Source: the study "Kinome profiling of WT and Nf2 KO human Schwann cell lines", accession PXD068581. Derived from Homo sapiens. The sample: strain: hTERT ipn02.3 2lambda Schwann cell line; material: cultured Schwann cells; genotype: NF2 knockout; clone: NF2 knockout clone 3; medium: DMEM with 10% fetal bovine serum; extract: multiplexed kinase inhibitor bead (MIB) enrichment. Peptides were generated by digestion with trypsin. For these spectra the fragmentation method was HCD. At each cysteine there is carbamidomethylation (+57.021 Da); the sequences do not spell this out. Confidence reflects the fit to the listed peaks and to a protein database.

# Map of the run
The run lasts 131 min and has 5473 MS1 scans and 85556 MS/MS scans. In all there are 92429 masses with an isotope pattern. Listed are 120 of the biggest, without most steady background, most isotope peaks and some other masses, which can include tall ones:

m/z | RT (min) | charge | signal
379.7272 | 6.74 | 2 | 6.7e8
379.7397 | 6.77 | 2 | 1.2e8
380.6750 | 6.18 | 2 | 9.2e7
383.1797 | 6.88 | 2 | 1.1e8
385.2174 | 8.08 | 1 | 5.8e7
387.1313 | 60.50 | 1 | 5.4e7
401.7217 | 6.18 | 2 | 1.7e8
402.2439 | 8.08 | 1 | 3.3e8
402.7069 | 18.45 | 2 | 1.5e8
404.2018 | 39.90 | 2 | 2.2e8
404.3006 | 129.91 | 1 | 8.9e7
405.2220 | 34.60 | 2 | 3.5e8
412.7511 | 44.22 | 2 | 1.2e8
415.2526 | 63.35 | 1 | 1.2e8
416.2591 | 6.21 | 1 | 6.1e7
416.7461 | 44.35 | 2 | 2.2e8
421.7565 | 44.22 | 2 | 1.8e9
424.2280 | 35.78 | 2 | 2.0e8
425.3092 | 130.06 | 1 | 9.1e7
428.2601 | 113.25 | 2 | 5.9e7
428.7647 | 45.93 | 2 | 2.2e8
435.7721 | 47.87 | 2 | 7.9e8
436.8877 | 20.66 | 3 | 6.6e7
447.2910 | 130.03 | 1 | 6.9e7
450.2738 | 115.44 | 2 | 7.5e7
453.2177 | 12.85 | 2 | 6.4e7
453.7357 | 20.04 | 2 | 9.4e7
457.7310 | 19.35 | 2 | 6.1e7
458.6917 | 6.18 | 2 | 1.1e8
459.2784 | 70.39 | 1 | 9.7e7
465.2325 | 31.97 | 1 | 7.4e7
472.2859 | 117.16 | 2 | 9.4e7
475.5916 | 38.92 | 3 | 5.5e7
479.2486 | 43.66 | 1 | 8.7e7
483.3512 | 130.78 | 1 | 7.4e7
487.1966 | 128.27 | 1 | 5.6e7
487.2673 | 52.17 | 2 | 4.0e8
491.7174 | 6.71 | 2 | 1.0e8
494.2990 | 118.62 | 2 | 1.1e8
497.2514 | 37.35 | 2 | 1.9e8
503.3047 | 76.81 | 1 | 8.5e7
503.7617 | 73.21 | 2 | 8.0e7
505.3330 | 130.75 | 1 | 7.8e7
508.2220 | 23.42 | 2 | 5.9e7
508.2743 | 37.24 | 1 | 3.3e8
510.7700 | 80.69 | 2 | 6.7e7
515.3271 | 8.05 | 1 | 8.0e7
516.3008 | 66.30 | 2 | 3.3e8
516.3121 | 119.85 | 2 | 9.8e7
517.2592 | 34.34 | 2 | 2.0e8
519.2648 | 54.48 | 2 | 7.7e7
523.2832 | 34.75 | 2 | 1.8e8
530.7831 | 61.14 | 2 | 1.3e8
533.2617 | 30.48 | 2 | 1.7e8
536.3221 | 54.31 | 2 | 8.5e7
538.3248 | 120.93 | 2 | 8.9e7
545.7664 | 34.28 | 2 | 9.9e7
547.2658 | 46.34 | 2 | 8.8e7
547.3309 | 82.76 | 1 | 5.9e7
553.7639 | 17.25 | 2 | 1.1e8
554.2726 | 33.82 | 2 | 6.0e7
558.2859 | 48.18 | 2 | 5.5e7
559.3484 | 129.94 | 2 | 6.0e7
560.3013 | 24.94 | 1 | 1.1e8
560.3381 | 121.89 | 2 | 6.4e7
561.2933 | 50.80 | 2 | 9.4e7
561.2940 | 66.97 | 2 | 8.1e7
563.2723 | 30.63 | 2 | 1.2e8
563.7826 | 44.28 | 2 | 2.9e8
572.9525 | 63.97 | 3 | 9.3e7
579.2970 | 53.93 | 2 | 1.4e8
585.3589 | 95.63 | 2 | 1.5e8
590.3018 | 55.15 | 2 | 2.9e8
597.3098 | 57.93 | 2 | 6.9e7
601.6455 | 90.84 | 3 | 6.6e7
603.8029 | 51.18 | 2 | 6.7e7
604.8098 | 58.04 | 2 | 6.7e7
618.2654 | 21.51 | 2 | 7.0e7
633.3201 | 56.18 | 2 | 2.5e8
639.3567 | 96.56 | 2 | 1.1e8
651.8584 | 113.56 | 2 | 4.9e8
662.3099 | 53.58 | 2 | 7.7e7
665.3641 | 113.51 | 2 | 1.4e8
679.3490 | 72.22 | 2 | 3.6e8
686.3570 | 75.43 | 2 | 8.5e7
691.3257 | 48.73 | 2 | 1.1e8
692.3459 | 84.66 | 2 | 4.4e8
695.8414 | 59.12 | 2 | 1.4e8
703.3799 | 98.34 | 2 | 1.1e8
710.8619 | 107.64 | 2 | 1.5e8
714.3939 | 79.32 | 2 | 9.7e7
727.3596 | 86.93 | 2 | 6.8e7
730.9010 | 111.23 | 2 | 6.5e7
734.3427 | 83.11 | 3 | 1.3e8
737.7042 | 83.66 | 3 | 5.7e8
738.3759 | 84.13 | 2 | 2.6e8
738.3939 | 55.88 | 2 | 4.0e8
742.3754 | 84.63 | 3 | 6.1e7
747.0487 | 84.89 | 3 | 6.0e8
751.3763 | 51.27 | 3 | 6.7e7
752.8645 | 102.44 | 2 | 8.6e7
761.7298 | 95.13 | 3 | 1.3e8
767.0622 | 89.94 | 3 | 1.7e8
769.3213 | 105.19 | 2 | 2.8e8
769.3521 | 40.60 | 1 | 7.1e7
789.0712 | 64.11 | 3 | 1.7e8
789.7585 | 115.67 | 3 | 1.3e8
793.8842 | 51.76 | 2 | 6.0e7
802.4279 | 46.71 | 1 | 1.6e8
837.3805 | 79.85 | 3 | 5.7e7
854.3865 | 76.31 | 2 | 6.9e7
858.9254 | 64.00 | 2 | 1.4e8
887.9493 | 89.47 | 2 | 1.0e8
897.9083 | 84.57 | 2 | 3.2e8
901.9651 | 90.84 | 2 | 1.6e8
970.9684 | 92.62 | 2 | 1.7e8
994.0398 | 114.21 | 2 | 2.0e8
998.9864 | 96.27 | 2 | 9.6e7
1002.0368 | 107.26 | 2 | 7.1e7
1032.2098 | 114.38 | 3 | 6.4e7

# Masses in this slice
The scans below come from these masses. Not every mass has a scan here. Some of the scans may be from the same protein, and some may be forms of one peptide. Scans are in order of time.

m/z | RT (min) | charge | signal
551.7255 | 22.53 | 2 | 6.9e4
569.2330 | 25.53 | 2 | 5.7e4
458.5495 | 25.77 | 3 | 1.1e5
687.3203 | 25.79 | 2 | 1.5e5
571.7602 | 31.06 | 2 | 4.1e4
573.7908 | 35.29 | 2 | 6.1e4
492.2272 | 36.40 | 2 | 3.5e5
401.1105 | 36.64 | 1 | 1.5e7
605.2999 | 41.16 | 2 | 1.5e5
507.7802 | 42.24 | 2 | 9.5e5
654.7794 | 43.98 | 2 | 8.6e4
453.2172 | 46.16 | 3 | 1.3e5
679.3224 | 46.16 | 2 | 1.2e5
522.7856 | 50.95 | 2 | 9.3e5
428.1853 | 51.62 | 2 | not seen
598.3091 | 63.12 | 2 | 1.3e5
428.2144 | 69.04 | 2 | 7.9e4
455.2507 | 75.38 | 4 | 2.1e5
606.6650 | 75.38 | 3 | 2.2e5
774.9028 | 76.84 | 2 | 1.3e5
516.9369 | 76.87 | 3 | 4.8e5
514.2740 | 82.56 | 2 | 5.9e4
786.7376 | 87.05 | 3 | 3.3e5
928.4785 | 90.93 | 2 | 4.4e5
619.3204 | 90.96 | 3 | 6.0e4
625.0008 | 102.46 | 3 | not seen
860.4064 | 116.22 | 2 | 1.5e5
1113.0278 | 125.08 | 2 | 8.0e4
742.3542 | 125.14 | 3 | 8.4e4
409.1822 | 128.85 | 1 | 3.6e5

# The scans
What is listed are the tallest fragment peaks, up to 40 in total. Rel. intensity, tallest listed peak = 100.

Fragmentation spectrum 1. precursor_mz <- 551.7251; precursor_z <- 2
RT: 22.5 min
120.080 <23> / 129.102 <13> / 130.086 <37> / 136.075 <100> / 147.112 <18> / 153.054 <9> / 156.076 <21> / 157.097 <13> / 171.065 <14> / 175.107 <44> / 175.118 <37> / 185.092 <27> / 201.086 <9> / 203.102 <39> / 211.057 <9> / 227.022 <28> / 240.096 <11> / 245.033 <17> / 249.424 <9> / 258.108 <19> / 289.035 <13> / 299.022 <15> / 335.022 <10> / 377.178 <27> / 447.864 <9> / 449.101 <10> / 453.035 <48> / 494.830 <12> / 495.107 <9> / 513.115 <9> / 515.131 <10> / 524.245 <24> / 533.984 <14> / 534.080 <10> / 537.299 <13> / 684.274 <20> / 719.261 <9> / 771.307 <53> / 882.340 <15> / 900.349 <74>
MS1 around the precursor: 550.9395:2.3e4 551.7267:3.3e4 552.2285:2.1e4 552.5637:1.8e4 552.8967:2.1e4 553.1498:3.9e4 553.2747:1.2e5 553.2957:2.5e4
Peptide call: TTESCFSDR, secure
From: Serine/threonine-protein kinase MRCK beta (CDC42BPB, Q9Y5S2)
Identified fragments: 900.349 (y7) | 771.307 (y6) | 175.107 (a2) | 203.102 (b2) | 175.118 (y1) | 377.178 (y3) | 185.092 (b2-H2O) | 524.245 (y4) | 120.080 (imm(F)) | 684.274 (y5) | 882.340 (y7-H2O)

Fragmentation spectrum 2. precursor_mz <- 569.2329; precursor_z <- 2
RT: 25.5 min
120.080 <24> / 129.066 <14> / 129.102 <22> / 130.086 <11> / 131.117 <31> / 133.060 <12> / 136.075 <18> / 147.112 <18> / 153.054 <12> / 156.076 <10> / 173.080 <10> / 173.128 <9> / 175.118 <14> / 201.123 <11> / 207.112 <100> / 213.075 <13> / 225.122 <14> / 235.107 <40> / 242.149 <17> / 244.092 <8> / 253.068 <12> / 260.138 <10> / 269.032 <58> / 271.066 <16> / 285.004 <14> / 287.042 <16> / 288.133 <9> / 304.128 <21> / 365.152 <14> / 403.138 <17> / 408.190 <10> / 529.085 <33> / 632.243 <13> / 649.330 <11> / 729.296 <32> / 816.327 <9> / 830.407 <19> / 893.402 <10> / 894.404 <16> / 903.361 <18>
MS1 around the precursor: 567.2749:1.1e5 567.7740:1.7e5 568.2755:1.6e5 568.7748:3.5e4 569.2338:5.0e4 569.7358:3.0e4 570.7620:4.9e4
Peptide call: SFSSPTQCSH, secure
From: Serine/threonine-protein kinase MRCK beta (CDC42BPB, Q9Y5S2)
Identified fragments: 207.112 (a2) | 235.107 (b2) | 729.296 (y6) | 120.080 (imm(F)) | 304.128 (b3-H2O) | 903.361 (y8) | 403.138 (y3) | 365.152 (y6²⁺) | 632.243 (y5) | 156.076 (y1) | 816.327 (y7)

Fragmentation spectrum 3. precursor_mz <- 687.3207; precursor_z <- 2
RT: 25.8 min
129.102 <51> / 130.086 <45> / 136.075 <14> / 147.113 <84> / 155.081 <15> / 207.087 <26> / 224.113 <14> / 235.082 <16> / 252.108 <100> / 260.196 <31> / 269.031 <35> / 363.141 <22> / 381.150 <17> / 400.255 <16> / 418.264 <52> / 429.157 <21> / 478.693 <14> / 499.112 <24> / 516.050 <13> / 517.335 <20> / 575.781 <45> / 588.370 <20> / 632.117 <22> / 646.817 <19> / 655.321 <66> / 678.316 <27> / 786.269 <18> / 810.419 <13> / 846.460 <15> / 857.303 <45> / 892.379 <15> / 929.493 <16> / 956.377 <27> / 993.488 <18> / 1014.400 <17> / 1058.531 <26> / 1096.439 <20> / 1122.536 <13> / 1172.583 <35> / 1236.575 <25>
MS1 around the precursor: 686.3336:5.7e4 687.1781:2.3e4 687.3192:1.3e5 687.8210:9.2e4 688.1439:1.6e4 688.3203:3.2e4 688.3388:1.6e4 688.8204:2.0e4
Peptide call: HNEM[+15.9949]EEAVGTIK, secure
From: Serine/threonine-protein kinase MRCK beta (CDC42BPB, Q9Y5S2)
Identified fragments: 252.108 (b2) | 147.113 (y1) | 655.321 (parent-CH4SO²⁺) | 418.264 (y4) | 129.102 (y1-H2O) | 857.303 (b7) | 130.086 (y1-NH3) | 1172.583 (y11-CH4SO) | 260.196 (y2) | 678.316 (parent-H2O²⁺) | 956.377 (b8) | 1058.531 (y10-CH4SO) | 1236.575 (y11) | 363.141 (b3-H2O) | 429.157 (b7²⁺) | 1096.439 (b10-H2O) | 588.370 (y6) | 517.335 (y5) | 786.269 (b6) | 993.488 (y9) | 381.150 (b3) | 400.255 (y4-H2O) | 929.493 (y9-CH4SO) | 235.082 (b2-NH3) | 892.379 (b8-CH4SO) | 846.460 (y8) | 224.113 (a2) | 478.693 (b8²⁺) | 1122.536 (y10)

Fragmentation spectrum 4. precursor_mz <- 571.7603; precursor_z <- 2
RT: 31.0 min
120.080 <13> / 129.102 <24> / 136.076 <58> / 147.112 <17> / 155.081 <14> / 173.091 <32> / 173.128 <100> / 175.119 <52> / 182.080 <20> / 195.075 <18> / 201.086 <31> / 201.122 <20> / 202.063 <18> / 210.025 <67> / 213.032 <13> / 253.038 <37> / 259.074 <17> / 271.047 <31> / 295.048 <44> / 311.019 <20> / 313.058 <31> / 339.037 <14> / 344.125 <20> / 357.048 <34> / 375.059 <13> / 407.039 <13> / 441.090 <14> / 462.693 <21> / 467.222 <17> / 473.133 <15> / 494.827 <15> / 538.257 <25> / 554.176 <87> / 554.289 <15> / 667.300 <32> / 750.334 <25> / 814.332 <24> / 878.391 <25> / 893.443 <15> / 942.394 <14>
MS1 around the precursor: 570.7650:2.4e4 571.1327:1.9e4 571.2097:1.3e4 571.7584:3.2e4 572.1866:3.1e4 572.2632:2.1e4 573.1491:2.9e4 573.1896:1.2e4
Peptide call: SLQM[+15.9949]EAYER, secure
From: Serine/threonine-protein kinase MRCK beta (CDC42BPB, Q9Y5S2)
Identified fragments: 173.128 (a2) | 136.076 (imm(Y)) | 175.119 (y1) | 667.300 (y5) | 538.257 (y4) | 878.391 (y7-CH4SO) | 750.334 (y6-CH4SO) | 814.332 (y6) | 462.693 (y7-H2O²⁺) | 201.122 (b2) | 467.222 (y3) | 942.394 (y7)

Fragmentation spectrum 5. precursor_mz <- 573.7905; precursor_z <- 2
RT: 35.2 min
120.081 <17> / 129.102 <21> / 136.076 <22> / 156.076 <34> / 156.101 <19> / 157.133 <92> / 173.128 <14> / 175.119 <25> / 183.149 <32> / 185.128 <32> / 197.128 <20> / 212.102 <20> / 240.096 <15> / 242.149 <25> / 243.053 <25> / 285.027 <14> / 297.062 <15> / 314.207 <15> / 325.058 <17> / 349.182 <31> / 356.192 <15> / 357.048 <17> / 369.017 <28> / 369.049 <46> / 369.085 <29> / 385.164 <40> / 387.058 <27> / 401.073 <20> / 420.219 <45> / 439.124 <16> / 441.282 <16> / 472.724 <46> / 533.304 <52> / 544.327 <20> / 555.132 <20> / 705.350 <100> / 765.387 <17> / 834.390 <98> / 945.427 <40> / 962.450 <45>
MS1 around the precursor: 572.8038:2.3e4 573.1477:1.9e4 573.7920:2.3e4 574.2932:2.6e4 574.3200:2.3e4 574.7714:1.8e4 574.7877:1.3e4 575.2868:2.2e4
Peptide call: ALQEGDLASSR, secure
From: Exocyst complex component 1 (EXOC1, Q9NV70)
Identified fragments: 705.350 (y7) | 834.390 (y8) | 157.133 (a2) | 533.304 (y5) | 472.724 (y9-H2O²⁺) | 962.450 (y9) | 420.219 (y4) | 945.427 (y9-NH3) | 185.128 (b2) | 349.182 (y3) | 175.119 (y1) | 242.149 (internal LQ)

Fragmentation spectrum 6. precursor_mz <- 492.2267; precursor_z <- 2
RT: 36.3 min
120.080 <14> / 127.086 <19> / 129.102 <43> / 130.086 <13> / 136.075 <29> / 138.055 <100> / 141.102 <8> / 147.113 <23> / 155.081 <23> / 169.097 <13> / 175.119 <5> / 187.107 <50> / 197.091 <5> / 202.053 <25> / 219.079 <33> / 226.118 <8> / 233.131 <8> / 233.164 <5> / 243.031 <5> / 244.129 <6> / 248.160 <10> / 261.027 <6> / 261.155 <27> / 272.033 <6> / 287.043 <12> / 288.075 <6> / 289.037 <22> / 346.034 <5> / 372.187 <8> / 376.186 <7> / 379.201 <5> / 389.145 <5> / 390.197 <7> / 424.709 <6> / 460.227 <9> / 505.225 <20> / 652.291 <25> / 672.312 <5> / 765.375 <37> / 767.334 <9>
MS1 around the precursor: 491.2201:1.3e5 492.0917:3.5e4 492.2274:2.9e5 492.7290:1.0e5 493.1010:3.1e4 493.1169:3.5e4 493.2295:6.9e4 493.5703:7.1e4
Peptide call: AM[+15.9949]LFDENK, secure
From: Serine/threonine-protein kinase MRCK beta (CDC42BPB, Q9Y5S2)
Identified fragments: 129.102 (y1-H2O) | 765.375 (y6) | 219.079 (b2) | 261.155 (y2) | 652.291 (y5) | 147.113 (y1) | 155.081 (b2-CH4SO) | 505.225 (y4) | 120.080 (imm(F)) | 130.086 (y1-NH3) | 460.227 (parent-CH4SO²⁺) | 372.187 (y3-H2O) | 390.197 (y3) | 376.186 (internal LFD) | 244.129 (y2-NH3)

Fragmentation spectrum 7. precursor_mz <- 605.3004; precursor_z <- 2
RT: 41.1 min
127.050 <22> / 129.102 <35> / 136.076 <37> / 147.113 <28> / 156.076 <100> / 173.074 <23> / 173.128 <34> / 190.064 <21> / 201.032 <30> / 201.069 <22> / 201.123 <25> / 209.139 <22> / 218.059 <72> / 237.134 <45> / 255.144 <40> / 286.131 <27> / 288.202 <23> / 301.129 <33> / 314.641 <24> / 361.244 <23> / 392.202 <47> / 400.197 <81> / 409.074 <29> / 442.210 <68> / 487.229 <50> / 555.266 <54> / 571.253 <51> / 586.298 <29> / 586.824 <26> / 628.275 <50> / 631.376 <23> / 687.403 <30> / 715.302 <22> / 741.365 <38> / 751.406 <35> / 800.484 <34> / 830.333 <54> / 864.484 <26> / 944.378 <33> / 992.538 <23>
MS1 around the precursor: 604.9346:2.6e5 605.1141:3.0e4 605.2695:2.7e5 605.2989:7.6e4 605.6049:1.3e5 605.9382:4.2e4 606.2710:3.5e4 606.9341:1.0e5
Peptide call: GCQLM[+15.9949]ATATLK, secure
From: Serine/threonine-protein kinase MRCK beta (CDC42BPB, Q9Y5S2)
Identified fragments: 218.059 (b2) | 751.406 (y7) | 129.102 (y1-H2O) | 800.484 (y8-CH4SO) | 687.403 (y7-CH4SO) | 147.113 (y1) | 864.484 (y8) | 361.244 (y3) | 992.538 (y9) | 190.064 (a2)

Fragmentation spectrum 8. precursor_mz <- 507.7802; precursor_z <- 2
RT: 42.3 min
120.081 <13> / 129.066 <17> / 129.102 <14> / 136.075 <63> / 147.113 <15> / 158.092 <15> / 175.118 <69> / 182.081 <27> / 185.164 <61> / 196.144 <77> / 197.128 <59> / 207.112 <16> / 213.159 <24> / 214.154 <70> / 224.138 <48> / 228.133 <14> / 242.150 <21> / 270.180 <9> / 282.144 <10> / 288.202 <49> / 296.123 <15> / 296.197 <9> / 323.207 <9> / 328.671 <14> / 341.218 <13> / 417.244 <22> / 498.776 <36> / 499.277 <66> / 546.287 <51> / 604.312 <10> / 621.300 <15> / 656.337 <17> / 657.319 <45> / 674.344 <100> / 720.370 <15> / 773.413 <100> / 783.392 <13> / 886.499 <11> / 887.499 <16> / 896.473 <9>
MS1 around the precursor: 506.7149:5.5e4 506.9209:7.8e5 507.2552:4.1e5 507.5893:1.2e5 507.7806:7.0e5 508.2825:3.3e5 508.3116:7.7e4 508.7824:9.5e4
Peptide call: QLVQEELR, secure
From: Serine/threonine-protein kinase MRCK beta (CDC42BPB, Q9Y5S2)
Identified fragments: 674.344 (y5) | 773.413 (y6) | 214.154 (a2) | 175.118 (y1) | 185.164 (internal LV-CO) | 546.287 (y4) | 288.202 (y2) | 224.138 (b2-H2O) | 657.319 (y5-NH3) | 498.776 (parent-H2O²⁺) | 213.159 (internal LV) | 417.244 (y3) | 242.150 (b2) | 656.337 (y5-H2O) | 158.092 (y1-NH3) | 228.133 (internal VQ) | 328.671 (y5-H2O²⁺) | 341.218 (b3) | 886.499 (y7) | 323.207 (b3-H2O)

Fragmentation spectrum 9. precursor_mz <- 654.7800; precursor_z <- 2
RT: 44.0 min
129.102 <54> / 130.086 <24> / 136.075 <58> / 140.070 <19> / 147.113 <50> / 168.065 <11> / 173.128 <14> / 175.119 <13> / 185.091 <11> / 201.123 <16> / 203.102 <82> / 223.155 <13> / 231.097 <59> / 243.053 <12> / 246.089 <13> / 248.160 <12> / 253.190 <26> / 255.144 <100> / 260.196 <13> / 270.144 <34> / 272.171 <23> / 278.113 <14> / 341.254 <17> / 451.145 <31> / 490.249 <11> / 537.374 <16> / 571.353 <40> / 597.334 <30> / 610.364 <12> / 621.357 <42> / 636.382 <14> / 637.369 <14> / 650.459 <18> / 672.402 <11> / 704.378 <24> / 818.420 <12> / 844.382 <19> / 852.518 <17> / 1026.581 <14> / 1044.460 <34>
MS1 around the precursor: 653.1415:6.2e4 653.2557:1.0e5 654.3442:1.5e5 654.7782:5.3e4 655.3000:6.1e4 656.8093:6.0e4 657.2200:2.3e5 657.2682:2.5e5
Peptide call: unassigned

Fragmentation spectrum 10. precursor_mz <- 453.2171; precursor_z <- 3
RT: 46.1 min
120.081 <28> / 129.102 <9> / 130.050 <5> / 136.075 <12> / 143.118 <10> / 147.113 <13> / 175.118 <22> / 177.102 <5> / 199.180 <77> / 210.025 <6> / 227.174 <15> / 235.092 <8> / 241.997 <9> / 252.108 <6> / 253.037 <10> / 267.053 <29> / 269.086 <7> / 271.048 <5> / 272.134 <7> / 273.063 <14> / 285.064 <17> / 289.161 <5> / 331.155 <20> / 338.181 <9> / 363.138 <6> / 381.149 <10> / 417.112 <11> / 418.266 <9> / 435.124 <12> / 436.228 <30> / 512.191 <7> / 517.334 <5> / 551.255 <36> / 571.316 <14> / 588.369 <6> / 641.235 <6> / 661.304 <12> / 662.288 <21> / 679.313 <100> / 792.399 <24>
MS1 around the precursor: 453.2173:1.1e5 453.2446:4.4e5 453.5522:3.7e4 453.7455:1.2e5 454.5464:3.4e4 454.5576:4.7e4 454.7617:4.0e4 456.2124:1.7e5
Relative to scan 3, the neutral mass is about 16.00 Da lighter. Recurring here: that scan's b2, b3, y1, y4, y5 and y6.
Peptide call: HNEMEEAVGTIK, probable
From: Serine/threonine-protein kinase MRCK beta (CDC42BPB, Q9Y5S2)
Identified fragments: 147.113 (y1) | 381.149 (b3) | 129.102 (y1-H2O) | 418.266 (y4) | 512.191 (b4) | 641.235 (b5) | 588.369 (y6) | 363.138 (b3-H2O) | 252.108 (b2) | 517.334 (y5)
Probable co-eluting peptide: LLQDFNR (2+, m/z 453.24): 175.118 (y1) | 227.174 (b2) | 289.161 (y2) | 436.228 (y3) | 551.255 (y4) | 679.313 (y5) | 792.399 (y6)

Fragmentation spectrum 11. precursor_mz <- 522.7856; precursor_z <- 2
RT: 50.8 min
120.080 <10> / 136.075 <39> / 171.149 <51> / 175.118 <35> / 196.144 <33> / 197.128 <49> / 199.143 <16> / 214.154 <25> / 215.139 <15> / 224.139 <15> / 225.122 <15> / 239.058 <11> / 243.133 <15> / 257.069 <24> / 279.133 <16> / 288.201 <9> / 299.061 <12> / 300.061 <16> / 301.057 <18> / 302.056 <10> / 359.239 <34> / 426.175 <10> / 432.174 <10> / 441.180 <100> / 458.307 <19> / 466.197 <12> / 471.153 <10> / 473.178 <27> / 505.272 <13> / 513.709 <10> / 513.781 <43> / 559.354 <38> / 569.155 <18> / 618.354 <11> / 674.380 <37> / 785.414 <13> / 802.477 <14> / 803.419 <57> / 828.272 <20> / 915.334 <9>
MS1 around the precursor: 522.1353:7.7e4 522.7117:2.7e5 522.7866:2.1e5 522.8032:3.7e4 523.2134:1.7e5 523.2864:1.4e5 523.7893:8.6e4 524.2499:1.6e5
Peptide call: QLEDTVALR, secure
From: Serine/threonine-protein kinase MRCK beta (CDC42BPB, Q9Y5S2)
Identified fragments: 803.419 (y7) | 513.781 (parent-H2O²⁺) | 559.354 (y5) | 674.380 (y6) | 175.118 (y1) | 359.239 (y3) | 214.154 (a2) | 458.307 (y4) | 224.139 (b2-H2O) | 225.122 (b2-NH3) | 785.414 (y7-H2O) | 288.201 (y2)

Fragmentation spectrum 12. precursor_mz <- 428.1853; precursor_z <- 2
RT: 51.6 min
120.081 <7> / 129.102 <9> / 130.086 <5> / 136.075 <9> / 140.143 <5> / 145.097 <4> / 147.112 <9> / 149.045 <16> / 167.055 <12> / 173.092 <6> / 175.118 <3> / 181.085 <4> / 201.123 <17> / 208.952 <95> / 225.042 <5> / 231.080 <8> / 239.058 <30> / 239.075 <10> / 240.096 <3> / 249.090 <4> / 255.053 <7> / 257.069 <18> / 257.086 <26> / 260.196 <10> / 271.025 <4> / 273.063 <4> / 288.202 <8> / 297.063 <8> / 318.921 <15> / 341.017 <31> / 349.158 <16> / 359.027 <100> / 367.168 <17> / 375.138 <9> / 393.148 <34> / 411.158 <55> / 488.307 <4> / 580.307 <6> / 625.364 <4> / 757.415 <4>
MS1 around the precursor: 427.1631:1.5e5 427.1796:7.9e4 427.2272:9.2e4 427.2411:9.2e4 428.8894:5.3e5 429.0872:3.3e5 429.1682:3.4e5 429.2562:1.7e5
Peptide call: no confident match

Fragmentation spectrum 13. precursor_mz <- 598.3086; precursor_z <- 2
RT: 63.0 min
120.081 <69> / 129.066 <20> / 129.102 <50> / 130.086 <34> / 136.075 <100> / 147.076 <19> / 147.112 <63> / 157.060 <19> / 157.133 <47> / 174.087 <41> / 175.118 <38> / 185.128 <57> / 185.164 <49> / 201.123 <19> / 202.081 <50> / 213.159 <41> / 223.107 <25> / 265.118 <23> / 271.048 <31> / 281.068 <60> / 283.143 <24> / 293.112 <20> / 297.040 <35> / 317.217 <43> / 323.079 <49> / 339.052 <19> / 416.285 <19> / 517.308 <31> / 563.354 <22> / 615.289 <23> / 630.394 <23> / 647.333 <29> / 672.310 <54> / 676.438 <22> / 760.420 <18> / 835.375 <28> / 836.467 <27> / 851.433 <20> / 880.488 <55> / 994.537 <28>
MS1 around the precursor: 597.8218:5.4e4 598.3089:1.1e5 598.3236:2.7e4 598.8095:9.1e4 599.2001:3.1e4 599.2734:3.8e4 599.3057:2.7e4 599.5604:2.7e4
Peptide call: NSGTCLFVAVK, secure
From: Serine/threonine-protein kinase MRCK beta (CDC42BPB, Q9Y5S2)
Identified fragments: 120.081 (imm(F)) | 147.112 (y1) | 202.081 (b2) | 129.102 (y1-H2O) | 317.217 (y3) | 174.087 (a2) | 130.086 (y1-NH3) | 994.537 (y9) | 836.467 (y7) | 563.354 (y5) | 676.438 (y6) | 416.285 (y4)

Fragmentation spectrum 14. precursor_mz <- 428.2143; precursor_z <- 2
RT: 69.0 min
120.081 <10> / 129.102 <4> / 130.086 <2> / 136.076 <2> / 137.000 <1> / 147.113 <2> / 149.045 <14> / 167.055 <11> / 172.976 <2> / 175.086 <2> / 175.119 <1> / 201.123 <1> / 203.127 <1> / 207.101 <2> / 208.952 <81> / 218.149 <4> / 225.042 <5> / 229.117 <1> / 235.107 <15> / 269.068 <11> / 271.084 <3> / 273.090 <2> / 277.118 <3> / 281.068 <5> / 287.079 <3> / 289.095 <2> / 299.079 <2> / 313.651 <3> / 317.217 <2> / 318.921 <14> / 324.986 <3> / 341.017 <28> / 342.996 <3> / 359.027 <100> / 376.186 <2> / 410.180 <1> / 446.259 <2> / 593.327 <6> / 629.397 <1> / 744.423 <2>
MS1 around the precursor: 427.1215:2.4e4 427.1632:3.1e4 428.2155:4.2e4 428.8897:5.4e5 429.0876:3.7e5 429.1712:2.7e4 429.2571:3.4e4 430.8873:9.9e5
Peptide call: DFFEVAK, probable
From: Exocyst complex component 1 (EXOC1, Q9NV70)
Identified fragments: 235.107 (a2) | 120.081 (imm(F)) | 593.327 (y5) | 218.149 (y2) | 129.102 (y1-H2O) | 317.217 (y3) | 147.113 (y1) | 446.259 (y4) | 130.086 (y1-NH3) | 201.123 (y2-NH3)

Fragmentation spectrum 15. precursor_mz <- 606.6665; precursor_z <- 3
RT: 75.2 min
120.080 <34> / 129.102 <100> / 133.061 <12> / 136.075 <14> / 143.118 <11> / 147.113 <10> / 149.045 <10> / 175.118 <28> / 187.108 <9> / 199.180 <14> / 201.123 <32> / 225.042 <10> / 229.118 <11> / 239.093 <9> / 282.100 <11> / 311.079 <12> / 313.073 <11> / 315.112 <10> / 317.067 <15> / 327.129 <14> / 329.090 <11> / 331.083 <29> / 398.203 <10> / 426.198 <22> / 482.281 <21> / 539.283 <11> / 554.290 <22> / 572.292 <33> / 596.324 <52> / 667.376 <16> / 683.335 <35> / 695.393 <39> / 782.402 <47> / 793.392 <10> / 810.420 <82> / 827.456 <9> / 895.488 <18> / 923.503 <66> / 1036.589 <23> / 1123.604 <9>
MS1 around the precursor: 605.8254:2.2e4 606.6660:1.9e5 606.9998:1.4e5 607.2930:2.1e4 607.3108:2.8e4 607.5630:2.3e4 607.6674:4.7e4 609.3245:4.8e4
Peptide call: DIKPDNVLLDVNGHIR, secure
From: Serine/threonine-protein kinase MRCK beta (CDC42BPB, Q9Y5S2)
Identified fragments: 810.420 (y7) | 923.503 (y8) | 596.324 (y5) | 782.402 (b7) | 695.393 (y6) | 683.335 (b6) | 201.123 (a2) | 175.118 (y1) | 1036.589 (y9) | 426.198 (internal PDNV) | 482.281 (y4) | 895.488 (b8) | 327.129 (internal PDN) | 229.118 (b2) | 539.283 (internal PDNVL) | 793.392 (y7-NH3) | 1123.604 (b10)

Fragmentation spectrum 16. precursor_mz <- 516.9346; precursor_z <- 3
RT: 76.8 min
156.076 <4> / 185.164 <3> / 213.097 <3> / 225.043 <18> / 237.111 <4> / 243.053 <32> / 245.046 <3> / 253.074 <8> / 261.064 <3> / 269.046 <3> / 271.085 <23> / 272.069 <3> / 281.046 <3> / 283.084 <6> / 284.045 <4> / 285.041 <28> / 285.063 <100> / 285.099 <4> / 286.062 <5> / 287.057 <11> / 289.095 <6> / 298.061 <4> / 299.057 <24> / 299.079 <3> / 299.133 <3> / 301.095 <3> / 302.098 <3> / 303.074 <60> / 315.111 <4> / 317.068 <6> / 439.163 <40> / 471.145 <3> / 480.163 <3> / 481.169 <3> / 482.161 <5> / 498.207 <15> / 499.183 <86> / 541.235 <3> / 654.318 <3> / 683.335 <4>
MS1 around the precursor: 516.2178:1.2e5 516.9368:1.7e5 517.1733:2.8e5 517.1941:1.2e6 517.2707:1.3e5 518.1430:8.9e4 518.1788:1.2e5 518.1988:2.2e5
Peptide call: DIKPDNVLLDVNGH, uncertain
From: Serine/threonine-protein kinase MRCK beta (CDC42BPB, Q9Y5S2), if the peptide is right
Identified fragments: 156.076 (y1) | 683.335 (b6) | 654.318 (y6) | 213.097 (y2) | 541.235 (y5)

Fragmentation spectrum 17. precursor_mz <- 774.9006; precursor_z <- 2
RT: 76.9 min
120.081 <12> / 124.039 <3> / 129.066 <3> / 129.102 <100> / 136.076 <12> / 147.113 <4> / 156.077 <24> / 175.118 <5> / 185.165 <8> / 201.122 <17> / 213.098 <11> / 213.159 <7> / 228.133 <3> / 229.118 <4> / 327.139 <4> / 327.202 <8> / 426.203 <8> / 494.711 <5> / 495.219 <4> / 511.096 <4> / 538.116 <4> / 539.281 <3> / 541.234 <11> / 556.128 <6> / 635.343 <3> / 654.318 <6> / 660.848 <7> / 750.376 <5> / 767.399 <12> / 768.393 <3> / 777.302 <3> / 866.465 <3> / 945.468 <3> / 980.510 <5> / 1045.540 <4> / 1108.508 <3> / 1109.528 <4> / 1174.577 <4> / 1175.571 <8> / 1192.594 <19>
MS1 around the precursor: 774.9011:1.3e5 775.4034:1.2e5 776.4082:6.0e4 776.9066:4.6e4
Relative to scan 15, the neutral mass is about 269.19 Da lighter. The peaks in common include that scan's b2. Moved by the same mass: that scan's y5 to 327.139 (y3 here), y6 to 426.203 (y4 here), y7 to 541.234 (y5 here), y8 to 654.318 (y6 here), y9 to 767.399 (y7 here).
Peptide call: DIKPDNVLLDVNGH, secure
From: Serine/threonine-protein kinase MRCK beta (CDC42BPB, Q9Y5S2)
Identified fragments: 156.077 (y1) | 1192.594 (y11) | 201.122 (a2) | 767.399 (y7) | 541.234 (y5) | 213.098 (y2) | 327.202 (internal NVL) | 426.203 (y4) | 1175.571 (y11-NH3) | 185.165 (internal VL-CO) | 660.848 (y12²⁺) | 213.159 (internal VL) | 654.318 (y6) | 980.510 (y9) | 750.376 (y7-NH3) | 327.139 (y3) | 229.118 (b2) | 1174.577 (y11-H2O) | 866.465 (y8) | 539.281 (internal PDNVL)

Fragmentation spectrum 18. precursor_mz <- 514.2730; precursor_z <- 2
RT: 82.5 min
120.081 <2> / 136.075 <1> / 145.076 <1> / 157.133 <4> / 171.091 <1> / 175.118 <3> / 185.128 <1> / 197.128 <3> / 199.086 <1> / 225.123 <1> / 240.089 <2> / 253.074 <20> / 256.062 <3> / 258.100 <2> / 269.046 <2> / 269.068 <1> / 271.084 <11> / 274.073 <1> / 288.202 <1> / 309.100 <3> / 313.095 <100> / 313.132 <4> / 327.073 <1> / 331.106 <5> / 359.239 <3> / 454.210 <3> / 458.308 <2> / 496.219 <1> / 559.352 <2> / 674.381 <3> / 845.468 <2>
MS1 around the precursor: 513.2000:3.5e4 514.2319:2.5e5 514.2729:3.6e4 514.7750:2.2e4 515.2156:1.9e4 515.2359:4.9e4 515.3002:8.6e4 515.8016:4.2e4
Relative to scan 11, this peptide measures about 17.03 Da lighter. The peaks in common include that scan's y1, y2, y3, y4, y5 and y6.
Peptide call: [-17.0265]-QLEDTVALR, probable
From: Serine/threonine-protein kinase MRCK beta (CDC42BPB, Q9Y5S2)
Identified fragments: 359.239 (y3) | 175.118 (y1) | 197.128 (a2) | 674.381 (y6) | 559.352 (y5) | 458.308 (y4) | 288.202 (y2) | 225.123 (b2)

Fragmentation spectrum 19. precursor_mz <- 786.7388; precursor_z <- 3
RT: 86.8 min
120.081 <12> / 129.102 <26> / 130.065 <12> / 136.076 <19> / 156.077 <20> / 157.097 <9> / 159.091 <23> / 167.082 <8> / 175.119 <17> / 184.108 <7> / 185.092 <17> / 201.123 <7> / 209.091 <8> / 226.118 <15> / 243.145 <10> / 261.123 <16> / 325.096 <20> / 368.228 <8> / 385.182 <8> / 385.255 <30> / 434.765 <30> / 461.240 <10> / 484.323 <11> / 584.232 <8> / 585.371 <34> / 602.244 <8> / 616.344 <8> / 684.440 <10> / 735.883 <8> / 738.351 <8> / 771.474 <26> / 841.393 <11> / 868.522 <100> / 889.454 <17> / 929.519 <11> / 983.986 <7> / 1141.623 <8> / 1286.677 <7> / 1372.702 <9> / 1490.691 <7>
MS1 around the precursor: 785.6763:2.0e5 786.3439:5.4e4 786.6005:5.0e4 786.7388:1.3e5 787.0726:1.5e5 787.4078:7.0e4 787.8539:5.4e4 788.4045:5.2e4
Peptide call: NKPYISWPSSGGSEPSVTVPLR, secure
From: Serine/threonine-protein kinase MRCK beta (CDC42BPB, Q9Y5S2)
Identified fragments: 868.522 (y8) | 585.371 (y5) | 385.255 (y3) | 434.765 (y8²⁺) | 771.474 (y7) | 159.091 (imm(W)) | 136.076 (imm(Y)) | 185.092 (internal PS) | 889.454 (b7) | 175.119 (y1) | 261.123 (internal PY) | 226.118 (b2-NH3) | 484.323 (y4) | 243.145 (b2) | 684.440 (y6) | 461.240 (internal PYIS) | 1372.702 (y14) | 157.097 (internal PS-CO) | 167.082 (internal PS-H2O) | 1141.623 (y11) | 368.228 (y3-NH3) | 616.344 (b5) | 201.123 (internal IS) | 1490.691 (b14)

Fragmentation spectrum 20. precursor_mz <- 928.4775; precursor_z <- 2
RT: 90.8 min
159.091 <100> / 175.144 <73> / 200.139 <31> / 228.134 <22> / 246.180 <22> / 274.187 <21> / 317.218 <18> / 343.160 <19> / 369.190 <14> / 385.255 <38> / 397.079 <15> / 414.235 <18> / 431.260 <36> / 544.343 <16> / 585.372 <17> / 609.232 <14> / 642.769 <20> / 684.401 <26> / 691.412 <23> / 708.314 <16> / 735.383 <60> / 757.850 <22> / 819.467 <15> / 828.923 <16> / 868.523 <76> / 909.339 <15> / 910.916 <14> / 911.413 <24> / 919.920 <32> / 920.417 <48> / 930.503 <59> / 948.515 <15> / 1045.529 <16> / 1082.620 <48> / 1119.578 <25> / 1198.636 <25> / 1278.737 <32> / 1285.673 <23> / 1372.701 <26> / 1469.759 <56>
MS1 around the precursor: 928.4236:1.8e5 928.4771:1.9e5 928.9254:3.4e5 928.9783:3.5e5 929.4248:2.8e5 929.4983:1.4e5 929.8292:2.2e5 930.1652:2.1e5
Against scan 19, the neutral mass is about 502.25 Da lighter. Shared peaks include scan 19's y3, y5, y8 and y14.
Peptide call: ISWPSSGGSEPSVTVPLR, probable
From: Serine/threonine-protein kinase MRCK beta (CDC42BPB, Q9Y5S2)
Identified fragments: 159.091 (imm(W)) | 868.523 (y8) | 735.383 (y15²⁺) | 1469.759 (y15) | 385.255 (y3) | 1372.701 (y14) | 1198.636 (y12) | 1285.673 (y13) | 585.372 (y5) | 369.190 (b3-H2O)

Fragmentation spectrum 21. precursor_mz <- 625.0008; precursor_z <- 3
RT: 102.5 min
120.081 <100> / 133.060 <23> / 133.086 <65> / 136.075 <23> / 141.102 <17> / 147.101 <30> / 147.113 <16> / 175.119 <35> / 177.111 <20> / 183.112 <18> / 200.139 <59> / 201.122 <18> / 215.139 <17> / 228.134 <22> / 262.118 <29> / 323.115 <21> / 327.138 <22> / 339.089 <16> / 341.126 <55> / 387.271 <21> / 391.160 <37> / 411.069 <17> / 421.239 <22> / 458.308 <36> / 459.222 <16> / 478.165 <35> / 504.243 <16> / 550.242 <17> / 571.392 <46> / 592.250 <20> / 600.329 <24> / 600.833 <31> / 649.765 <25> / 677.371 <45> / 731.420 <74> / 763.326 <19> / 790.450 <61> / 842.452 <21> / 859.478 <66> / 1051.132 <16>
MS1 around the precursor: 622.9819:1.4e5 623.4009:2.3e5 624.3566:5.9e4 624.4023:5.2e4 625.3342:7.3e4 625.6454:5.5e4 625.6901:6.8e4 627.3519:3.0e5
Peptide call: FNEIVAPGSVQCLAVLR, secure
From: Serine/threonine-protein kinase MRCK beta (CDC42BPB, Q9Y5S2)
Identified fragments: 120.081 (imm(F)) | 731.420 (y6) | 859.478 (y7) | 571.392 (y5) | 391.160 (b3) | 458.308 (y4) | 175.119 (y1) | 600.833 (y11²⁺ M+1) | 262.118 (b2) | 600.329 (y11²⁺) | 387.271 (y3) | 842.452 (y7-NH3) | 504.243 (b4)

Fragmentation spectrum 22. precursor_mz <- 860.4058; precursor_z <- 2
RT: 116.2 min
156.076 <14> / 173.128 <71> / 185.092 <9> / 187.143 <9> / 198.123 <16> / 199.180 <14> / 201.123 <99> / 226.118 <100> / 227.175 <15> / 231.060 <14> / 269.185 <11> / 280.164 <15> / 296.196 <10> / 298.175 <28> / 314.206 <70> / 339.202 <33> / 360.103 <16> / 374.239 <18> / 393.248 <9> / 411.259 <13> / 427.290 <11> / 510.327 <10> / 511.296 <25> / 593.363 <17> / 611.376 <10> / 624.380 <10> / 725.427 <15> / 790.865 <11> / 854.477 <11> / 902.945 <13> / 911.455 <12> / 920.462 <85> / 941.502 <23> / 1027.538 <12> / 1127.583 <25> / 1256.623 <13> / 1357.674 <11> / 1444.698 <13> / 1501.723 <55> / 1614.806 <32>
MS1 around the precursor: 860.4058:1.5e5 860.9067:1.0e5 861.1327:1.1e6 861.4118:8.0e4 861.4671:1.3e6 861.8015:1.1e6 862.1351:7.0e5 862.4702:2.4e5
Peptide call: DDEFSVSSVLASDVIH, uncertain
From: Serine/threonine-protein kinase MRCK beta (CDC42BPB, Q9Y5S2), if the peptide is right
Identified fragments: 360.103 (b3) | 231.060 (b2) | 156.076 (y1) | 1027.538 (y10)

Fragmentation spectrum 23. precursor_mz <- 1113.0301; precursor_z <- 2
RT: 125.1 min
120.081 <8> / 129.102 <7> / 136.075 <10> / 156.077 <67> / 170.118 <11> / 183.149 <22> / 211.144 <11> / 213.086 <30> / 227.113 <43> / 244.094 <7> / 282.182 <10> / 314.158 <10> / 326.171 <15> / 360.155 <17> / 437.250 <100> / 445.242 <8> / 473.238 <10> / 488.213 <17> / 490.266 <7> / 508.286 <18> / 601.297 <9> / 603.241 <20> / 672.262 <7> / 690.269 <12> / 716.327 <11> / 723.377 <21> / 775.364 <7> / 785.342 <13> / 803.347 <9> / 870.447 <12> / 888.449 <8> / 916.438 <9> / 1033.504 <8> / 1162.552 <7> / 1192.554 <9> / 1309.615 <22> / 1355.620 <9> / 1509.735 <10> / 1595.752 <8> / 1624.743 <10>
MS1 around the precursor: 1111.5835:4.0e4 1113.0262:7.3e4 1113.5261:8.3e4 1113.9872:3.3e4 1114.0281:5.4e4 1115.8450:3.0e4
Peptide call: LPDFQDSIFEYFNTAPLAH, secure
From: Serine/threonine-protein kinase MRCK beta (CDC42BPB, Q9Y5S2)
Identified fragments: 437.250 (y4) | 156.077 (y1) | 227.113 (y2) | 213.086 (internal PD) | 183.149 (a2) | 1309.615 (y11) | 723.377 (y7) | 603.241 (internal PDFQD) | 508.286 (y5) | 360.155 (internal PDF) | 488.213 (internal PDFQ) | 326.171 (b3) | 785.342 (b7-H2O) | 870.447 (y8) | 690.269 (internal PDFQDS) | 716.327 (b6) | 211.144 (b2) | 136.075 (imm(Y)) | 282.182 (internal APL) | 473.238 (b4) | 1509.735 (y13) | 1192.554 (b10) | 916.438 (b8) | 601.297 (b5) | 1355.620 (b11) | 803.347 (b7) | 120.081 (imm(F)) | 445.242 (a4) | 1033.504 (y9) | 888.449 (a8) | 1162.552 (y10) | 775.364 (a7) | 244.094 (internal QD)

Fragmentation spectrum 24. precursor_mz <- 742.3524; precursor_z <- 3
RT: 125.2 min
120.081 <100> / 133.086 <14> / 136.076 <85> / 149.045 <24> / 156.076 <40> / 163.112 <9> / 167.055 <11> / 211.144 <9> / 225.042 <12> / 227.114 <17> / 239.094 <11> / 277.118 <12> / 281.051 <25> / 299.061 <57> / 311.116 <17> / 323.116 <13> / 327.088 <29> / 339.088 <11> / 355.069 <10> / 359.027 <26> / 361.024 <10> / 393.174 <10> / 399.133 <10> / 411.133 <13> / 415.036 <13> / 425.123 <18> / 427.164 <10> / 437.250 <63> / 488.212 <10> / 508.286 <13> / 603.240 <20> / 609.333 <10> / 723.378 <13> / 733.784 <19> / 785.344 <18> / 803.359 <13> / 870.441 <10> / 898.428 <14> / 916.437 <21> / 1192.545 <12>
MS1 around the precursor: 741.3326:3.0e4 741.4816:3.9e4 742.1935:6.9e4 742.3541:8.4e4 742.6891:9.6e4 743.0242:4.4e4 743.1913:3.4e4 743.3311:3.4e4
The same neutral mass as scan 23, at another charge and at about the same time. The peaks in common include scan 23's b8, b10, y1, y2, y4, y5, y7 and y8.
Peptide call: LPDFQDSIFEYFNTAPLAH, secure
From: Serine/threonine-protein kinase MRCK beta (CDC42BPB, Q9Y5S2)
Identified fragments: 120.081 (imm(F)) | 136.076 (imm(Y)) | 437.250 (y4) | 156.076 (y1) | 916.437 (b8) | 603.240 (internal PDFQD) | 785.344 (b7-H2O) | 227.114 (y2) | 898.428 (b8-H2O) | 803.359 (b7) | 508.286 (y5) | 723.378 (y7) | 1192.545 (b10) | 277.118 (internal FE) | 488.212 (internal PDFQ) | 870.441 (y8) | 609.333 (y6) | 211.144 (b2)

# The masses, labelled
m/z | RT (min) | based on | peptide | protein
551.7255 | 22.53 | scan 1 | TTESCFSDR | CDC42BPB
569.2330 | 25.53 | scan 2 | SFSSPTQCSH | CDC42BPB
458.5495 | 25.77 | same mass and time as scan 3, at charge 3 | HNEM[+15.9949]EEAVGTIK | CDC42BPB
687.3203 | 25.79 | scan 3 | HNEM[+15.9949]EEAVGTIK | CDC42BPB
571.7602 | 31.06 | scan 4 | SLQM[+15.9949]EAYER | CDC42BPB
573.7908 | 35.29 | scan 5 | ALQEGDLASSR | EXOC1
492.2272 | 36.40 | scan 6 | AM[+15.9949]LFDENK | CDC42BPB
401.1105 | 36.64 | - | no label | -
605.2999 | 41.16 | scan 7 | GCQLM[+15.9949]ATATLK | CDC42BPB
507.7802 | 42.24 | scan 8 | QLVQEELR | CDC42BPB
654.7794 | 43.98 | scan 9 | no label | -
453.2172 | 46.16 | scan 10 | HNEMEEAVGTIK | CDC42BPB
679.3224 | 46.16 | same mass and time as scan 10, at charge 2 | HNEMEEAVGTIK | CDC42BPB
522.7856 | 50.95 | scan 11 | QLEDTVALR | CDC42BPB
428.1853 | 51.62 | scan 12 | no label | -
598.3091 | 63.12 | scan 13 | NSGTCLFVAVK | CDC42BPB
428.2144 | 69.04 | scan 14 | DFFEVAK | EXOC1
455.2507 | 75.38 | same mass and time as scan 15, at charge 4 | DIKPDNVLLDVNGHIR | CDC42BPB
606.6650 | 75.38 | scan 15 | DIKPDNVLLDVNGHIR | CDC42BPB
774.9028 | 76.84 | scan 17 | DIKPDNVLLDVNGH | CDC42BPB
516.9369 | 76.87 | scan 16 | DIKPDNVLLDVNGH (only a guess) | CDC42BPB, if the peptide is right
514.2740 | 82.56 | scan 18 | [-17.0265]-QLEDTVALR | CDC42BPB
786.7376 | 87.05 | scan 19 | NKPYISWPSSGGSEPSVTVPLR | CDC42BPB
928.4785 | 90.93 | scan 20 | ISWPSSGGSEPSVTVPLR | CDC42BPB
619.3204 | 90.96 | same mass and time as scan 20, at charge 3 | ISWPSSGGSEPSVTVPLR | CDC42BPB
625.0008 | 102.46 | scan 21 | FNEIVAPGSVQCLAVLR | CDC42BPB
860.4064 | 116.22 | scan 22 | DDEFSVSSVLASDVIH (only a guess) | CDC42BPB, if the peptide is right
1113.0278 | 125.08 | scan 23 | LPDFQDSIFEYFNTAPLAH | CDC42BPB
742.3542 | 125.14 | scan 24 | LPDFQDSIFEYFNTAPLAH | CDC42BPB
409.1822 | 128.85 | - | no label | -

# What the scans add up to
- Scans 1, 2, 3, 4, 6, 7, 8, 10, 11, 13, 15, 17, 18, 19, 20, 21, 23 and 24: 15 peptides of Serine/threonine-protein kinase MRCK beta (CDC42BPB, Q9Y5S2). These scans cover residues 200-215, 404-412, 437-445, 510-518, 748-759, 767-774, 891-898, 944-962, 1032-1041, 1327-1337, 1339-1349, 1367-1383 and 1635-1656 of its 1711 residues. Scans 16 and 22 may belong here too.
- Scans 5 and 14: 2 peptides of Exocyst complex component 1 (EXOC1, Q9NV70). These scans cover residues 289-299 and 424-430 of its 894 residues.